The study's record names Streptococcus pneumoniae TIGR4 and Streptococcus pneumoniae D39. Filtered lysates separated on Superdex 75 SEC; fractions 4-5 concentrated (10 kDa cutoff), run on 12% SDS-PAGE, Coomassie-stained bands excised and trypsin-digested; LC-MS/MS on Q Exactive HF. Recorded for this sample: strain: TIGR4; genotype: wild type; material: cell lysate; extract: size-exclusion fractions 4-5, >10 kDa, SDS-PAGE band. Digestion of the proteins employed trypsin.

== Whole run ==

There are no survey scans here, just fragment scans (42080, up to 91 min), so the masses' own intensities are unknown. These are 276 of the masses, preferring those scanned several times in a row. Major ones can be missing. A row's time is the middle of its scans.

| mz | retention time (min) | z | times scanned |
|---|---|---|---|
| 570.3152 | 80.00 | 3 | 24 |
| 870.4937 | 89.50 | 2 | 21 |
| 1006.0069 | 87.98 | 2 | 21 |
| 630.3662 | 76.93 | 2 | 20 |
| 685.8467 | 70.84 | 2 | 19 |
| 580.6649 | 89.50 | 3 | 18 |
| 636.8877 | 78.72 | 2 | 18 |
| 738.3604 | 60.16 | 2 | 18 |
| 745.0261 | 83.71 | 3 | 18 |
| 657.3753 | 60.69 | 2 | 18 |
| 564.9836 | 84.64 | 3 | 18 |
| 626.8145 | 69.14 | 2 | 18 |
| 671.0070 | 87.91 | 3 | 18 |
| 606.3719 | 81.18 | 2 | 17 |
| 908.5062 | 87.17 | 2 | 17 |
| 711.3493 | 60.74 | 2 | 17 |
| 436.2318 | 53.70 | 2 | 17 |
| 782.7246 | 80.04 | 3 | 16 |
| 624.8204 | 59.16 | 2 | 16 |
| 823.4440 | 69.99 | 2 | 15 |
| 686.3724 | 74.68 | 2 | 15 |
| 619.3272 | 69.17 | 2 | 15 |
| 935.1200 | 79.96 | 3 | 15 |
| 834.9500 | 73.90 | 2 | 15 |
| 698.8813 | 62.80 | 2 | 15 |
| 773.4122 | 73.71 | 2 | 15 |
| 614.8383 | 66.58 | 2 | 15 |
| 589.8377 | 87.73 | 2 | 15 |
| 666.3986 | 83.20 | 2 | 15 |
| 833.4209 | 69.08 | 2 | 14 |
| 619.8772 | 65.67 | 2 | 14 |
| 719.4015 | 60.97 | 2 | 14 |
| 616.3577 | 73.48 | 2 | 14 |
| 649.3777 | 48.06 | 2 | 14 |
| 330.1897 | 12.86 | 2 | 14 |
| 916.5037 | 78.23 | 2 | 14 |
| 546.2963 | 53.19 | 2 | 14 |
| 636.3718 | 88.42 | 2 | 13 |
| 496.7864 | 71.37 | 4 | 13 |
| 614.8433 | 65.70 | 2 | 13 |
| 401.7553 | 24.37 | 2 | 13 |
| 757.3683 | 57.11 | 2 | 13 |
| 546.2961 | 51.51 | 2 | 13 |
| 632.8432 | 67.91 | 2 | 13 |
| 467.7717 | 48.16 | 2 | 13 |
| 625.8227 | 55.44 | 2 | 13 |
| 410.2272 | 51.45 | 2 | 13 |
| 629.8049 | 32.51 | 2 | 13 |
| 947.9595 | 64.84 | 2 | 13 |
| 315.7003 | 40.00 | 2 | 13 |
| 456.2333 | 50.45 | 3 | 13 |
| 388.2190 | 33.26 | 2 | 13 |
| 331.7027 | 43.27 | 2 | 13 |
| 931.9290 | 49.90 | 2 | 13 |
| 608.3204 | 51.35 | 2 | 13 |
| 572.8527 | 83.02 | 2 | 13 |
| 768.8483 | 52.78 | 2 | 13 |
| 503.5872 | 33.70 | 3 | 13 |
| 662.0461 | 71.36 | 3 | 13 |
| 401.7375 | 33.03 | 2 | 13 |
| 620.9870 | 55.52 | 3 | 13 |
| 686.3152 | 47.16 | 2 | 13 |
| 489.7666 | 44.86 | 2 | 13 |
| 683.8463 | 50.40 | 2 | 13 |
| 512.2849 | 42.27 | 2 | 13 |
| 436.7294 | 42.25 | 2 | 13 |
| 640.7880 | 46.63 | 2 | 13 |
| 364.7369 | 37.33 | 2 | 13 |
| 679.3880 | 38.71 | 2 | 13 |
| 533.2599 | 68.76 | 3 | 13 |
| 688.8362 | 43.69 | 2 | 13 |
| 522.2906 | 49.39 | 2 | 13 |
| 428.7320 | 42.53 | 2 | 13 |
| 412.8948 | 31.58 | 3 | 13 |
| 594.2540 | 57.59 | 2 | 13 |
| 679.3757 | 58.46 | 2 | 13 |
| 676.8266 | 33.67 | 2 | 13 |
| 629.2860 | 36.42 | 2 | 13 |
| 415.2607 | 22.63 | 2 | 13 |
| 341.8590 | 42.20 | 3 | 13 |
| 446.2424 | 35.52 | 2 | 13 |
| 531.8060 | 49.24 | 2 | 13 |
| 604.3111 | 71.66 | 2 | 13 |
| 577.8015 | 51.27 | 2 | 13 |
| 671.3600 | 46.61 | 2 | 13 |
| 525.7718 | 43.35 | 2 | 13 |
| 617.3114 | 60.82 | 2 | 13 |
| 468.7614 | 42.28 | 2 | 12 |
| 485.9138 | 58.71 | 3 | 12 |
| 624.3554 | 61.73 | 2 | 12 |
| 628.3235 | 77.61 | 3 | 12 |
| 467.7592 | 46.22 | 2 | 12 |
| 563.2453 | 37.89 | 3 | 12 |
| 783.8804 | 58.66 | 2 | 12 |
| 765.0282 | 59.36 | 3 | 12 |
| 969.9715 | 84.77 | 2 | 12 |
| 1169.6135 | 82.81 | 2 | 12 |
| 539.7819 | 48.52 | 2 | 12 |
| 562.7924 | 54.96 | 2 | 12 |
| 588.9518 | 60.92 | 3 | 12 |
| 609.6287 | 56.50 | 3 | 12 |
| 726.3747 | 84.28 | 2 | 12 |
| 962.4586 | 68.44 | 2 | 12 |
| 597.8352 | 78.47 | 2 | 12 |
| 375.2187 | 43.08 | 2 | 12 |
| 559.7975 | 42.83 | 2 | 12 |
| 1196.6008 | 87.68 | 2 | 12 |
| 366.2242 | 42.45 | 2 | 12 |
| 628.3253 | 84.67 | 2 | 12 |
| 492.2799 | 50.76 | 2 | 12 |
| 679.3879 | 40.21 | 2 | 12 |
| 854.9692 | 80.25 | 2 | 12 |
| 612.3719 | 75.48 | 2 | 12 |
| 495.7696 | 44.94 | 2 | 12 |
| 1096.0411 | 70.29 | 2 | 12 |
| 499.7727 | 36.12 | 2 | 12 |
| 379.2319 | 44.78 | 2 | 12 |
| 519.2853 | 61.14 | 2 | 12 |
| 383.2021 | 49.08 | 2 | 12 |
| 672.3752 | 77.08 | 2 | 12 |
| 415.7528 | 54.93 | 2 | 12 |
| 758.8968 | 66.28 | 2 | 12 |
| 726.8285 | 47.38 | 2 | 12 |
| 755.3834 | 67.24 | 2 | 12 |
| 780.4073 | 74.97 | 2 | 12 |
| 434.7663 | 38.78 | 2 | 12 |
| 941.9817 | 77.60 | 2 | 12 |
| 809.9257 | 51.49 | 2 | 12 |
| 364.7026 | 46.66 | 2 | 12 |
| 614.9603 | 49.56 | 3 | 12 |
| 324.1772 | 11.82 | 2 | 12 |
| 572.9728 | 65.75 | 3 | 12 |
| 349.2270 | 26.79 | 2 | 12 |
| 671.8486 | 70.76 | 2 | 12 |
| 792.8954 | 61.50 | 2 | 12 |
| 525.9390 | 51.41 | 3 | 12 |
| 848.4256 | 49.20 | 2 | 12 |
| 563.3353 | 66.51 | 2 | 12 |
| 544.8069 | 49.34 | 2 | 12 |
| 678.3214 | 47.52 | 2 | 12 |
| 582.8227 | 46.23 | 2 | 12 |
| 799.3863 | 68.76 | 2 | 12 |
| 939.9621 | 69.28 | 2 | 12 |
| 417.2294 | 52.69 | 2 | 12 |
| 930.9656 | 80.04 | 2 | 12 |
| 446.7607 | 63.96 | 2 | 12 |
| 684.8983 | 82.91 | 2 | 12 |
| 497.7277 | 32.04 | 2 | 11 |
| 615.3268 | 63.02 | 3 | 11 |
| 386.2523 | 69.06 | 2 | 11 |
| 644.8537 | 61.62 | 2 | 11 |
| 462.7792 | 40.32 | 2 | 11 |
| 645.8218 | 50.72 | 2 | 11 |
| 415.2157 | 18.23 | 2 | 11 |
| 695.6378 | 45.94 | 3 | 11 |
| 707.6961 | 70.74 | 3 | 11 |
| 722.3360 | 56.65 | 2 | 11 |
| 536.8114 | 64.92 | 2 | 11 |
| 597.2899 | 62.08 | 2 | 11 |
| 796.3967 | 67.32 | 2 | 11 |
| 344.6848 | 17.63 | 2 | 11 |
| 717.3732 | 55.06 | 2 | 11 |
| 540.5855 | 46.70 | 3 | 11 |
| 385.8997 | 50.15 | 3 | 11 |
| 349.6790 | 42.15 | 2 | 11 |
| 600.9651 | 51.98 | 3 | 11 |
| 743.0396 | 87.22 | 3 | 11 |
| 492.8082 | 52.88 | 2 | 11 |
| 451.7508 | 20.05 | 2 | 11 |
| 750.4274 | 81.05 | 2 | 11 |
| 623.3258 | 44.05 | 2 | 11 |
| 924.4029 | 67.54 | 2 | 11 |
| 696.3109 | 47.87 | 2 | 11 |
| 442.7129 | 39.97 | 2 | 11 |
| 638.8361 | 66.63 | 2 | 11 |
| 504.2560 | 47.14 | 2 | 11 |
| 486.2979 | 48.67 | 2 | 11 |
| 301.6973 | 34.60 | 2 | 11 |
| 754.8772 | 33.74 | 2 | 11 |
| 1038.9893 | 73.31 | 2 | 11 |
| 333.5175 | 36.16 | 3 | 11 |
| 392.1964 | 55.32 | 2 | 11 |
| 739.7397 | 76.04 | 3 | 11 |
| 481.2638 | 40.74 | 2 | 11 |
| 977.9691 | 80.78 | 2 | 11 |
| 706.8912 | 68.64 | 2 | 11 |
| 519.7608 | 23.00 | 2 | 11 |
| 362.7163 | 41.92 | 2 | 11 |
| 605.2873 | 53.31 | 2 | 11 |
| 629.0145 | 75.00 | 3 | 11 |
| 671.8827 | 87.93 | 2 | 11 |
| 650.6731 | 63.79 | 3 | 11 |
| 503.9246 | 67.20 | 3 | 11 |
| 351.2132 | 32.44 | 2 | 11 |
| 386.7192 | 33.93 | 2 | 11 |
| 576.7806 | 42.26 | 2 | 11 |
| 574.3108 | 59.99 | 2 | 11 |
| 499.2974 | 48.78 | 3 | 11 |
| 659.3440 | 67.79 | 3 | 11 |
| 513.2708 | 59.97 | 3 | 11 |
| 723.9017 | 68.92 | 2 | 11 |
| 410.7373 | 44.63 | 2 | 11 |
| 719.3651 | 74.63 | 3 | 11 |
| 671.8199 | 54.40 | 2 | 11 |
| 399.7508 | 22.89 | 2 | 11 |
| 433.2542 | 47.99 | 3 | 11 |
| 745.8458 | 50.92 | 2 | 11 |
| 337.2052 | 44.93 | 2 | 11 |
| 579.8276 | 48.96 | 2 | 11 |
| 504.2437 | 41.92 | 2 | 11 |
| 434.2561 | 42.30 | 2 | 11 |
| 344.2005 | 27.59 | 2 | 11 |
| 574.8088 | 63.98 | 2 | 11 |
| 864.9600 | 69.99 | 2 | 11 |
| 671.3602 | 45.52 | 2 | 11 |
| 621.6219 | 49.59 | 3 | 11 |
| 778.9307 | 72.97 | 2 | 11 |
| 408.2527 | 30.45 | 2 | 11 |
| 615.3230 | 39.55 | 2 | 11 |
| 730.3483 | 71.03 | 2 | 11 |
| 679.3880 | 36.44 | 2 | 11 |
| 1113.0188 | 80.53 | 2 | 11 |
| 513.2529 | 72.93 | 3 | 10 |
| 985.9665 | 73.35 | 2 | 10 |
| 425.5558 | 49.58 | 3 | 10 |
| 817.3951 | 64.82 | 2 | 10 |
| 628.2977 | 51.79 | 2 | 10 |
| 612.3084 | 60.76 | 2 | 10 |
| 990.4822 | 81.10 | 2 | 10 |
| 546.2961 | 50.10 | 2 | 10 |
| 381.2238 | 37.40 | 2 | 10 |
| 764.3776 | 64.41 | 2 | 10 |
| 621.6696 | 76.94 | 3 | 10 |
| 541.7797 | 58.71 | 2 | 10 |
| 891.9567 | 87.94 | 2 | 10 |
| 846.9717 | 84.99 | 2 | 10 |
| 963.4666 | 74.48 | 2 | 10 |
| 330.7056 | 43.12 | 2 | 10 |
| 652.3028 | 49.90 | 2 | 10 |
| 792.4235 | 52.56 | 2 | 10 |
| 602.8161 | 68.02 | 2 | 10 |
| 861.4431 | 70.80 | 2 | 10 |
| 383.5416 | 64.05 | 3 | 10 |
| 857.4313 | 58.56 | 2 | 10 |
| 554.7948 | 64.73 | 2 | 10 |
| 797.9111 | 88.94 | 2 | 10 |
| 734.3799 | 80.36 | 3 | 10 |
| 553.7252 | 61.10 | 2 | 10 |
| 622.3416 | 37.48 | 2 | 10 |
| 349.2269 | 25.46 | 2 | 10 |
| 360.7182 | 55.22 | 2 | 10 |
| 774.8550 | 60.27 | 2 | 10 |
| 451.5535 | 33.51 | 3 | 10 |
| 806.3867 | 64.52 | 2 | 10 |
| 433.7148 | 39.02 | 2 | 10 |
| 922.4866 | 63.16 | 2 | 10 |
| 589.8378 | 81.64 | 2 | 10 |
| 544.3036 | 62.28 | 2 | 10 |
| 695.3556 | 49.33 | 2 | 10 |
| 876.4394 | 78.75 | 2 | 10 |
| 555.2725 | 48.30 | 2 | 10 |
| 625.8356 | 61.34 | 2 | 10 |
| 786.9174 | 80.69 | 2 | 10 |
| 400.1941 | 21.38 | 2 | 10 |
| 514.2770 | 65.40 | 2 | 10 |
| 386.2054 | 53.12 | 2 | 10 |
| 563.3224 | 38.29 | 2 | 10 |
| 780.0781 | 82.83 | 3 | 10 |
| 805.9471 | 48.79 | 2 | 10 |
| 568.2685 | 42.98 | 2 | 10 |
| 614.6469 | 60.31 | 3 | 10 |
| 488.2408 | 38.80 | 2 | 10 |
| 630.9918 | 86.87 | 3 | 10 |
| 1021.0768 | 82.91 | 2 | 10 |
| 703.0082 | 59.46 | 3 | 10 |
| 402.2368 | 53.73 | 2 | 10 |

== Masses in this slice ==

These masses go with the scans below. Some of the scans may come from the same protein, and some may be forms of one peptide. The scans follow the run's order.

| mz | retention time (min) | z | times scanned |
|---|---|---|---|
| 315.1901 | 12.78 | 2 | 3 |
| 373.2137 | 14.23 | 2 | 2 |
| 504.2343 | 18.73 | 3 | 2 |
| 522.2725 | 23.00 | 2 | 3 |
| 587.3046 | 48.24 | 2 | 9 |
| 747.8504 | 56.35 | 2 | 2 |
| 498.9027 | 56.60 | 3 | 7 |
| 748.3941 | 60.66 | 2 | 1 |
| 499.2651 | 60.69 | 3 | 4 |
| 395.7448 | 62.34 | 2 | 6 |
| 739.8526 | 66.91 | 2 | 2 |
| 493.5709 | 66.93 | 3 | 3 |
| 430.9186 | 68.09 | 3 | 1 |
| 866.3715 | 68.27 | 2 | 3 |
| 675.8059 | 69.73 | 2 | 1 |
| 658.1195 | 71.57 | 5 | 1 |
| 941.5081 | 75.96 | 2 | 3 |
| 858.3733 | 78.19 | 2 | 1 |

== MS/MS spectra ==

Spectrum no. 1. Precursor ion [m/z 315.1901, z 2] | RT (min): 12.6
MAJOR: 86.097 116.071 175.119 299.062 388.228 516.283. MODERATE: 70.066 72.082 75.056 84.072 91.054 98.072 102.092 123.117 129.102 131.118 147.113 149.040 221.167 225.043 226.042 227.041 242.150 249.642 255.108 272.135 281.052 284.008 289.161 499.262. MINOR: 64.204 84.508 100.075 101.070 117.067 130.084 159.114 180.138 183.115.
Fragment ions: nothing assigned
Shortlist: no reliable match

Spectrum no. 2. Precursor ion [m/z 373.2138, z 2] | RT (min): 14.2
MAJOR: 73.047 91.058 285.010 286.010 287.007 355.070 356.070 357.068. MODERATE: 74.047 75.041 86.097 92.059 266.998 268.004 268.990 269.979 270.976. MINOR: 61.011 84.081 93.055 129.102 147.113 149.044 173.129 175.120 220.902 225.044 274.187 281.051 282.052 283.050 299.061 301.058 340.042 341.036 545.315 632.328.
Fragment ions: imm L/I 86.097 | y6 632.328 | y2 274.187 | y1 175.120 | y5 545.315 | a2 173.129
Shortlist:
1) ISAAEVR (confidence 90%)
Protein: GMP synthase [glutamine-hydrolyzing] (guaA, Q04JQ8)

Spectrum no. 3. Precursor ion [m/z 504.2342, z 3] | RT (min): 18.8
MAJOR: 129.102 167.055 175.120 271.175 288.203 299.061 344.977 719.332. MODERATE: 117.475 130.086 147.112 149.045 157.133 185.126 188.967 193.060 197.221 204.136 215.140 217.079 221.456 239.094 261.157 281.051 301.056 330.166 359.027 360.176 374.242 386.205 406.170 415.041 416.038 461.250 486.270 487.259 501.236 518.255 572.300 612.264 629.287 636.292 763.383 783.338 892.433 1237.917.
Fragment ions: y1-H2O 129.102 | b5 501.236 | b6 629.287 | y1 147.112 | y3 261.157 | y7 783.338 | y1-NH3 130.086 | b4 386.205 | b6-NH3 612.264 | y4 374.242 | y6 636.292 | y2 204.136
Shortlist:
1) KGEADQVM(ox)DM(ox)LGGK (confidence 99%)
Protein: GMP synthase [glutamine-hydrolyzing] (guaA, Q04JQ8)

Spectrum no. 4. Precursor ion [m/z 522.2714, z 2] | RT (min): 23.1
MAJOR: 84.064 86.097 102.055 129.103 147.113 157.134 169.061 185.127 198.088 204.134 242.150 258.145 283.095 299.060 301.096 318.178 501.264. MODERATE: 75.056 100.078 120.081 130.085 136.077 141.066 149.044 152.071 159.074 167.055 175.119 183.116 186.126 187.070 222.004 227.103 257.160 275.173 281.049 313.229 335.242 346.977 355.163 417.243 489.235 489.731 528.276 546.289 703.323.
Fragment ions: imm L/I 86.097 | y4 501.264 | a2 157.134 | y1-H2O 129.103 | b2 185.127 | imm E 102.055 | b3 242.150 | y2-NH3 258.145 | y1 147.113 | y1-NH3 130.085 | y6 703.323 | y2 275.173 | internal PEQ 355.163 | y2-H2O 257.160
Shortlist:
1) LAGVSDPEQK (confidence 99%)
Protein: GMP synthase [glutamine-hydrolyzing] (guaA, Q04JQ8)

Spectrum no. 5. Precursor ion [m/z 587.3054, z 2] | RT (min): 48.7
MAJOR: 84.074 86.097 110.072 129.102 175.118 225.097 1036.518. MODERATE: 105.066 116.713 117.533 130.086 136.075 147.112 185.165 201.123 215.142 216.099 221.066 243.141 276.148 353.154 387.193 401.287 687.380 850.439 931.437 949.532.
Fragment ions: imm H 110.072 | b2 225.097 | imm L/I 86.097 | y1 175.118 | y3 401.287 | y7 850.439 | imm Y 136.075 | y6 687.380
Shortlist:
1) HSVYGNDILR (confidence 99%)
Protein: GMP synthase [glutamine-hydrolyzing] (guaA, Q04JQ8)

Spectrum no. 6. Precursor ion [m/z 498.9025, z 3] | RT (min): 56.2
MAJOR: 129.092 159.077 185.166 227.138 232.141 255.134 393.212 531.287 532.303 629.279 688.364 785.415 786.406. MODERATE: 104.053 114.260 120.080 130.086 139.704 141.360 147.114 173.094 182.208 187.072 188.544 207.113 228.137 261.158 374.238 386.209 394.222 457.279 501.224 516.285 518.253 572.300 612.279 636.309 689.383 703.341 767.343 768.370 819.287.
Compared with scan 3, the neutral mass is about 16.00 Da lighter. Recurring here: that scan's b4, b5, b6, y1, y3 and y4. Shifted by that mass: that scan's y7 to 767.343.
Fragment ions: b6 629.279 | y3 261.158 | imm M 104.053 | y6 636.309 | y4 374.238 | y1-NH3 130.086 | b5 501.224 | y7 767.343 | y1 147.114 | y5-CH4SO 457.279 | b4 386.209
Shortlist:
1) KGEADQVMDM(ox)LGGK (confidence 90%)
2) KGEADQVM(ox)DMLGGK (confidence 10%)
Positional isomers that this scan does not fully resolve.
Protein: GMP synthase [glutamine-hydrolyzing] (guaA, Q04JQ8)

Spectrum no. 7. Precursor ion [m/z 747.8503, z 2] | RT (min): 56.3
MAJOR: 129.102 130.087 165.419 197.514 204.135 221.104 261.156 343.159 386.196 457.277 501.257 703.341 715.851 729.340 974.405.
Fragment ions: y1-H2O 129.102 | p-CH4SO 2+ 715.851 | y3 261.156 | y7-CH4SO 703.341 | y2 204.135 | y1-NH3 130.087 | internal DQV 343.159 | b4 386.196
Shortlist:
1) KGEADQVM(ox)DMLGGK (confidence 35%)
2) KGEADQVMDM(ox)LGGK (confidence 20%)
Positional isomers that this scan does not fully resolve.
Protein: GMP synthase [glutamine-hydrolyzing] (guaA, Q04JQ8), if the peptide is right

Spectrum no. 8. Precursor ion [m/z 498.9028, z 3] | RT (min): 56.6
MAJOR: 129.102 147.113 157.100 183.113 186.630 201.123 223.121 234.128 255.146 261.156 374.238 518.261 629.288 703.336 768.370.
Same precursor as scan 6 and at about the same time. A modification may sit on another residue here, which would move the fragments between the two sites. Recurring here: that scan's b6, y1, y3 and y4.
Fragment ions: y1-H2O 129.102 | y3 261.156 | b6 629.288 | y4 374.238 | y1 147.113
Shortlist:
1) KGEADQVM(ox)DMLGGK (confidence 55%)
2) KGEADQVMDM(ox)LGGK (confidence 35%)
Positional isomers that this scan does not fully resolve.
Protein: GMP synthase [glutamine-hydrolyzing] (guaA, Q04JQ8)

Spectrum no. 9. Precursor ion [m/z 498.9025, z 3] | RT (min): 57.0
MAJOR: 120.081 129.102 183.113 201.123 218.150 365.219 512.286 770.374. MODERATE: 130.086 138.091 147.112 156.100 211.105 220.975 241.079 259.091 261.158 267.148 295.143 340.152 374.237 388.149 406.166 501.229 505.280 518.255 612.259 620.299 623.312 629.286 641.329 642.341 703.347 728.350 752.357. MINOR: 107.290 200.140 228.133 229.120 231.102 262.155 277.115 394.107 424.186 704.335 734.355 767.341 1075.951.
Same precursor as scan 6. A modification may sit on another residue here, which would move the fragments between the two sites. Recurring here: that scan's b5, b6, y1, y3, y4 and y7.
Fragment ions: y1-H2O 129.102 | y1 147.112 | y3 261.158 | y1-NH3 130.086 | y7-CH4SO 703.347 | b6 629.286 | y4 374.237 | y6 620.299 | b5 501.229 | b7 728.350 | y5 505.280 | b6-NH3 612.259 | y7 767.341
Shortlist:
1) KGEADQVM(ox)DMLGGK (confidence 99%)
Protein: GMP synthase [glutamine-hydrolyzing] (guaA, Q04JQ8)
Probable co-eluting peptide: EVEEFFAK, charge 2, m/z 499.75; its peaks: y2 218.150 | y3 365.219 | y4 512.286 | y5 641.329 | y6 770.374

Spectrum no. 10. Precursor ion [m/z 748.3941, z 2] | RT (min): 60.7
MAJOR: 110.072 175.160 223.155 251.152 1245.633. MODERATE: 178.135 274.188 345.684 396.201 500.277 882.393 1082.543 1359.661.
Fragment ions: a2 223.155 | imm H 110.072 | y10 1245.633 | b2 251.152 | b3-H2O 396.201 | y2 274.188 | y4 500.277
Shortlist:
1) HIYGIQFHPEVR (confidence 90%)
Protein: GMP synthase [glutamine-hydrolyzing] (guaA, Q04JQ8)

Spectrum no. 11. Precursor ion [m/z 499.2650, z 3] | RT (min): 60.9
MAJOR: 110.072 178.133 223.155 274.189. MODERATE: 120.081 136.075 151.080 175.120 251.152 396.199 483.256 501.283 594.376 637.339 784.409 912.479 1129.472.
Fragment ions: imm H 110.072 | a2 223.155 | y2 274.189 | y6 784.409 | imm F 120.081 | imm Y 136.075 | b2 251.152 | y5 637.339 | y4-NH3 483.256 | y1 175.120 | y7 912.479 | b3-H2O 396.199
Shortlist:
1) HIYGIQFHPEVR (confidence 99%)
Protein: GMP synthase [glutamine-hydrolyzing] (guaA, Q04JQ8)

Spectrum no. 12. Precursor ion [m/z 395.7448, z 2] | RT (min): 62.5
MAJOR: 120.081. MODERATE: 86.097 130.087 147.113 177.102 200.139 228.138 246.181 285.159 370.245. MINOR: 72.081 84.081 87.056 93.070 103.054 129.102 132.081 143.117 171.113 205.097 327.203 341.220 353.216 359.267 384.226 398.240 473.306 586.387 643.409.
Fragment ions: imm F 120.081 | imm L/I 86.097 | y2 246.181 | y1 147.113 | y1-NH3 130.087 | a2 177.102 | imm K-NH3 84.081 | y1-H2O 129.102 | internal GLNI 398.240 | b2 205.097 | imm N 87.056 | imm V 72.081 | internal LNI 341.220 | internal GL-CO 143.117 | y3 359.267 | internal GL 171.113 | y6 643.409 | y4 473.306 | y5 586.387 | internal NIV 327.203
Shortlist:
1) FGLNIVK (confidence 99%)
Protein: GMP synthase [glutamine-hydrolyzing] (guaA, Q04JQ8)

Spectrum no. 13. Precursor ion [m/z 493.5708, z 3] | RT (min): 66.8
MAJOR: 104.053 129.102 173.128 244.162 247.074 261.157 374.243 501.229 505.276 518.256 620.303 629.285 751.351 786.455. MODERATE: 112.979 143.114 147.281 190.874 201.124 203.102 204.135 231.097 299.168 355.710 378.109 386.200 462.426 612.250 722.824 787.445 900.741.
Against scan 6, this peptide measures about 16.00 Da lighter. Shared peaks include that scan's b4, b5, b6, y3 and y4. Moved by the same mass: that scan's y6 to 620.303, y7 to 751.351.
Fragment ions: y3 261.157 | y6 620.303 | y7 751.351 | b5 501.229 | b6 629.285 | y4 374.243 | imm M 104.053 | internal MD 247.074 | y5 505.276 | y1-H2O 129.102 | y2 204.135 | b4 386.200
Shortlist:
1) KGEADQVMDMLGGK (confidence 99%)
Protein: GMP synthase [glutamine-hydrolyzing] (guaA, Q04JQ8)

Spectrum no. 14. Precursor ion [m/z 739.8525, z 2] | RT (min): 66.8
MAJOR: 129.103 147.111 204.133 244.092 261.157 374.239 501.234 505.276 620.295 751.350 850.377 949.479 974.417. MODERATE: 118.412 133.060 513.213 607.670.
The same neutral mass as scan 13, at another charge and at about the same time. Recurring here: scan 13's b5, y2, y3, y4, y5, y6 and y7.
Fragment ions: y3 261.157 | y1-H2O 129.103 | y5 505.276 | y2 204.133 | b9 974.417 | y4 374.239 | internal DQ 244.092 | y1 147.111 | y6 620.295 | b5 501.234 | y7 751.350
Shortlist:
1) KGEADQVMDMLGGK (confidence 99%)
Protein: GMP synthase [glutamine-hydrolyzing] (guaA, Q04JQ8)

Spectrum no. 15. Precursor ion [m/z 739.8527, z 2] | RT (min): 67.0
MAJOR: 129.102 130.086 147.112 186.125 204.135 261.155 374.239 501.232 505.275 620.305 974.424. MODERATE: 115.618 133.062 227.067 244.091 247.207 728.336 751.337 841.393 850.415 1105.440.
The same neutral mass as scan 13, at another charge and at about the same time. The peaks in common include scan 13's b5, y2, y3, y4, y5, y6 and y7.
Fragment ions: y3 261.155 | y1-H2O 129.102 | y2 204.135 | y4 374.239 | y5 505.275 | y1 147.112 | b9 974.424 | y1-NH3 130.086 | b2 186.125 | y6 620.305 | b5 501.232 | y7 751.337 | y8 850.415 | b8-H2O 841.393 | internal DQ 244.091
Shortlist:
1) KGEADQVMDMLGGK (confidence 99%)
Protein: GMP synthase [glutamine-hydrolyzing] (guaA, Q04JQ8)

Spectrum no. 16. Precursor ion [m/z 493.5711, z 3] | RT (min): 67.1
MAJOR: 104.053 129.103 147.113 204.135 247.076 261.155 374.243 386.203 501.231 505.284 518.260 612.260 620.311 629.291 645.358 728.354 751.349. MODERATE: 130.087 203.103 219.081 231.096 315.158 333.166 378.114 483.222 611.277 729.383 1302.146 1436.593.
Same neutral mass as scan 15, at another charge and at about the same time. The peaks in common include that scan's b5, y1, y2, y3, y4, y5, y6 and y7.
Fragment ions: y3 261.155 | y6 620.311 | b6 629.291 | y7 751.349 | y4 374.243 | y1-H2O 129.103 | b5 501.231 | internal MD 247.076 | y5 505.284 | imm M 104.053 | b7 728.354 | b4 386.203 | y1 147.113 | y2 204.135 | b6-NH3 612.260 | b6-H2O 611.277 | internal MDM 378.114 | b5-H2O 483.222 | internal MD-CO 219.081 | y1-NH3 130.087
Shortlist:
1) KGEADQVMDMLGGK (confidence 99%)
Protein: GMP synthase [glutamine-hydrolyzing] (guaA, Q04JQ8)

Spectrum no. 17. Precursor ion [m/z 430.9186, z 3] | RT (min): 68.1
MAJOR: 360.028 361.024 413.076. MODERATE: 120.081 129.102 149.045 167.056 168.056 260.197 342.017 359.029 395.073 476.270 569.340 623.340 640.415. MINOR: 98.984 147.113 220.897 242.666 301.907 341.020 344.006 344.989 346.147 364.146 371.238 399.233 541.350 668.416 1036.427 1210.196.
Fragment ions: imm F 120.081 | b5 569.340 | y4 476.270 | a6 640.415 | y2 260.197 | y5 623.340 | y1-H2O 129.102 | y1 147.113 | a3 371.238 | b6 668.416 | b3 399.233
Shortlist:
1) IREIGVFSELK (confidence 99%)
Protein: GMP synthase [glutamine-hydrolyzing] (guaA, Q04JQ8)

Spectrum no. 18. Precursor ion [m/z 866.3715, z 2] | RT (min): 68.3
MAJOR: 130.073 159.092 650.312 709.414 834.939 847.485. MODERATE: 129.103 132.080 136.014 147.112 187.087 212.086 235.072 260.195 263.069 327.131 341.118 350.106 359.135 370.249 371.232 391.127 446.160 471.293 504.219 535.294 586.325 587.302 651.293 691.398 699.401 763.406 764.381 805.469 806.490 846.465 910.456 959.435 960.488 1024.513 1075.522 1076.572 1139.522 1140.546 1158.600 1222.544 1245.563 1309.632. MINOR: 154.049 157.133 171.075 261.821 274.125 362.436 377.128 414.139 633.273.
Fragment ions: imm W 159.092 | y5 650.312 | y4 535.294 | y6-CH4SO 699.401 | y6 763.406 | y7-CH4SO 846.465 | internal DM(ox)Q 391.127 | y1 147.112 | y7 910.456 | y2 260.195 | y3-NH3 371.232 | b3-H2O 341.118 | y9 1139.522 | b4 446.160 | y1-H2O 129.103 | b3 359.135 | y8 1024.513
Shortlist:
1) GDWSM(ox)DNFIDM(ox)QIK (confidence 99%)
Protein: GMP synthase [glutamine-hydrolyzing] (guaA, Q04JQ8)

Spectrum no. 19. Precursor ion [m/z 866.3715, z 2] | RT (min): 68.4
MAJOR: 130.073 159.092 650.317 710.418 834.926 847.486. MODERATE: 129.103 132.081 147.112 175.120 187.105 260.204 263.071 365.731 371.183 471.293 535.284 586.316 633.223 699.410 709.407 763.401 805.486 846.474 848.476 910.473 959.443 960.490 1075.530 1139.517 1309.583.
The same precursor as scan 18 and at about the same time. The peaks in common include that scan's y1, y4, y5, y6 and y7.
Fragment ions: imm W 159.092 | y5 650.317 | y4 535.284 | y6 763.401 | y5-CH4SO 586.316 | y4-CH4SO 471.293 | y7 910.473 | y7-CH4SO 846.474 | y1-H2O 129.103 | y1 147.112
Shortlist:
1) GDWSM(ox)DNFIDM(ox)QIK (confidence 90%)
Protein: GMP synthase [glutamine-hydrolyzing] (guaA, Q04JQ8)

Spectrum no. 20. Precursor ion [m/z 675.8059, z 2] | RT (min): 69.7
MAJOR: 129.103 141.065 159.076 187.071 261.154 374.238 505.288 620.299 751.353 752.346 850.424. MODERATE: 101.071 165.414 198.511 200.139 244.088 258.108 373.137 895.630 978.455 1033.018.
Compared with scan 14, this peptide measures about 128.09 Da lighter. Recurring here: scan 14's y3, y4, y5, y6 and y7. Shifted by that mass: that scan's b5 to 373.137 (b4 here).
Fragment ions: b2 187.071 | y7 751.353 | y3 261.154 | a2 159.076 | y8 850.424 | y5 505.288 | y4 374.238 | y1-H2O 129.103 | y6 620.299 | imm Q 101.071 | b4 373.137 | b3 258.108
Shortlist:
1) GEADQVMDMLGGK (confidence 99%)
Protein: GMP synthase [glutamine-hydrolyzing] (guaA, Q04JQ8)

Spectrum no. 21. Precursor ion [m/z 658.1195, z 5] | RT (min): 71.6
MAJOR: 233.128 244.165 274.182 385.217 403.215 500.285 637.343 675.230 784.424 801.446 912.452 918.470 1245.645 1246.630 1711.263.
Fragment ions: y4 500.285 | y10 1245.645 | y7 912.452 | y5 637.343 | y6 784.424 | y3-H2O 385.217 | b7-H2O 675.230 | y15 2+ 918.470
Shortlist:
1) TGTSADC(cam)PYAAIENPDKHIYGIQFHPEVR (confidence 60%)
Protein: GMP synthase [glutamine-hydrolyzing] (guaA, Q04JQ8), if the peptide is right

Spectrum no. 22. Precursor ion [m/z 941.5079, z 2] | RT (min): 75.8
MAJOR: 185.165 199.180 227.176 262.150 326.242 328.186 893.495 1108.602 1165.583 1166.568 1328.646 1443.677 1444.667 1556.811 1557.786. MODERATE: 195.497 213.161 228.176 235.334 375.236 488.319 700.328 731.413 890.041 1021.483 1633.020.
Fragment ions: b2 227.176 | a2 199.180 | y10 1165.583 | b3 326.242 | y11 1328.646 | y12 1443.677 | y2 262.150 | internal VLD 328.186 | y7 893.495 | b2 13C 228.176 | y3 375.236 | y4 488.319
Shortlist:
1) IIVLDYGSQYNQLISR (confidence 99%)
Protein: GMP synthase [glutamine-hydrolyzing] (guaA, Q04JQ8)

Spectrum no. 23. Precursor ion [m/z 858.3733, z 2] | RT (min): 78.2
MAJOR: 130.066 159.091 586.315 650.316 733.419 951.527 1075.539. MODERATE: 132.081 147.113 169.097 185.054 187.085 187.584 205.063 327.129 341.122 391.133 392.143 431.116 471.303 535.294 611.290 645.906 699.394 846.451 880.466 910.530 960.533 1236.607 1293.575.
Relative to scan 18, this peptide measures about 16.00 Da lighter. The peaks in common include that scan's y1, y4 and y5.
Fragment ions: imm W 159.091 | y9-CH4SO 1075.539 | y5 650.316 | y4 535.294 | y1 147.113 | b3-H2O 341.122
Shortlist:
1) GDWSMDNFIDM(ox)QIK (confidence 60%)
Protein: GMP synthase [glutamine-hydrolyzing] (guaA, Q04JQ8), if the peptide is right

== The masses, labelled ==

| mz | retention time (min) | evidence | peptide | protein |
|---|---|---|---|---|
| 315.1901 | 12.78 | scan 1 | unknown | - |
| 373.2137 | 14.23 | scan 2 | ISAAEVR | guaA |
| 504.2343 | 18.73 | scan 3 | KGEADQVM(ox)DM(ox)LGGK | guaA |
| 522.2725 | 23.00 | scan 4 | LAGVSDPEQK | guaA |
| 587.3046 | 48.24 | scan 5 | HSVYGNDILR | guaA |
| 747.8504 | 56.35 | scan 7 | KGEADQVM(ox)DMLGGK (only a guess) | guaA, if the peptide is right |
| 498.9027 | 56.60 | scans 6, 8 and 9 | KGEADQVM(ox)DMLGGK | guaA |
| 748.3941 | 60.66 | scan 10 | HIYGIQFHPEVR | guaA |
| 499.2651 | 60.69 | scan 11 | HIYGIQFHPEVR | guaA |
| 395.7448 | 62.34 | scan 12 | FGLNIVK | guaA |
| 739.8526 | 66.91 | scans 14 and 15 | KGEADQVMDMLGGK | guaA |
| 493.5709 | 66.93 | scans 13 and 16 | KGEADQVMDMLGGK | guaA |
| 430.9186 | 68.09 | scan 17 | IREIGVFSELK | guaA |
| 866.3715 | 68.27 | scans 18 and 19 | GDWSM(ox)DNFIDM(ox)QIK | guaA |
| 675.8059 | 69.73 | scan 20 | GEADQVMDMLGGK | guaA |
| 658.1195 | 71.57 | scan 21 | TGTSADC(cam)PYAAIENPDKHIYGIQFHPEVR (uncertain) | guaA, if the peptide is right |
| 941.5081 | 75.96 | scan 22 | IIVLDYGSQYNQLISR | guaA |
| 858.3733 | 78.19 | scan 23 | GDWSMDNFIDM(ox)QIK (uncertain) | guaA, if the peptide is right |

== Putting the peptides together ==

- Scans 2, 3, 4, 5, 6, 8, 9, 10, 11, 12, 13, 14, 15, 16, 17, 18, 19, 20 and 22: 10 peptides of GMP synthase [glutamine-hydrolyzing] (guaA, Q04JQ8). These scans cover residues 14-29, 31-41, 45-51, 172-193, 204-217, 265-285 and 296-305 of its 520 residues. Scans 7, 21 and 23 may belong here too.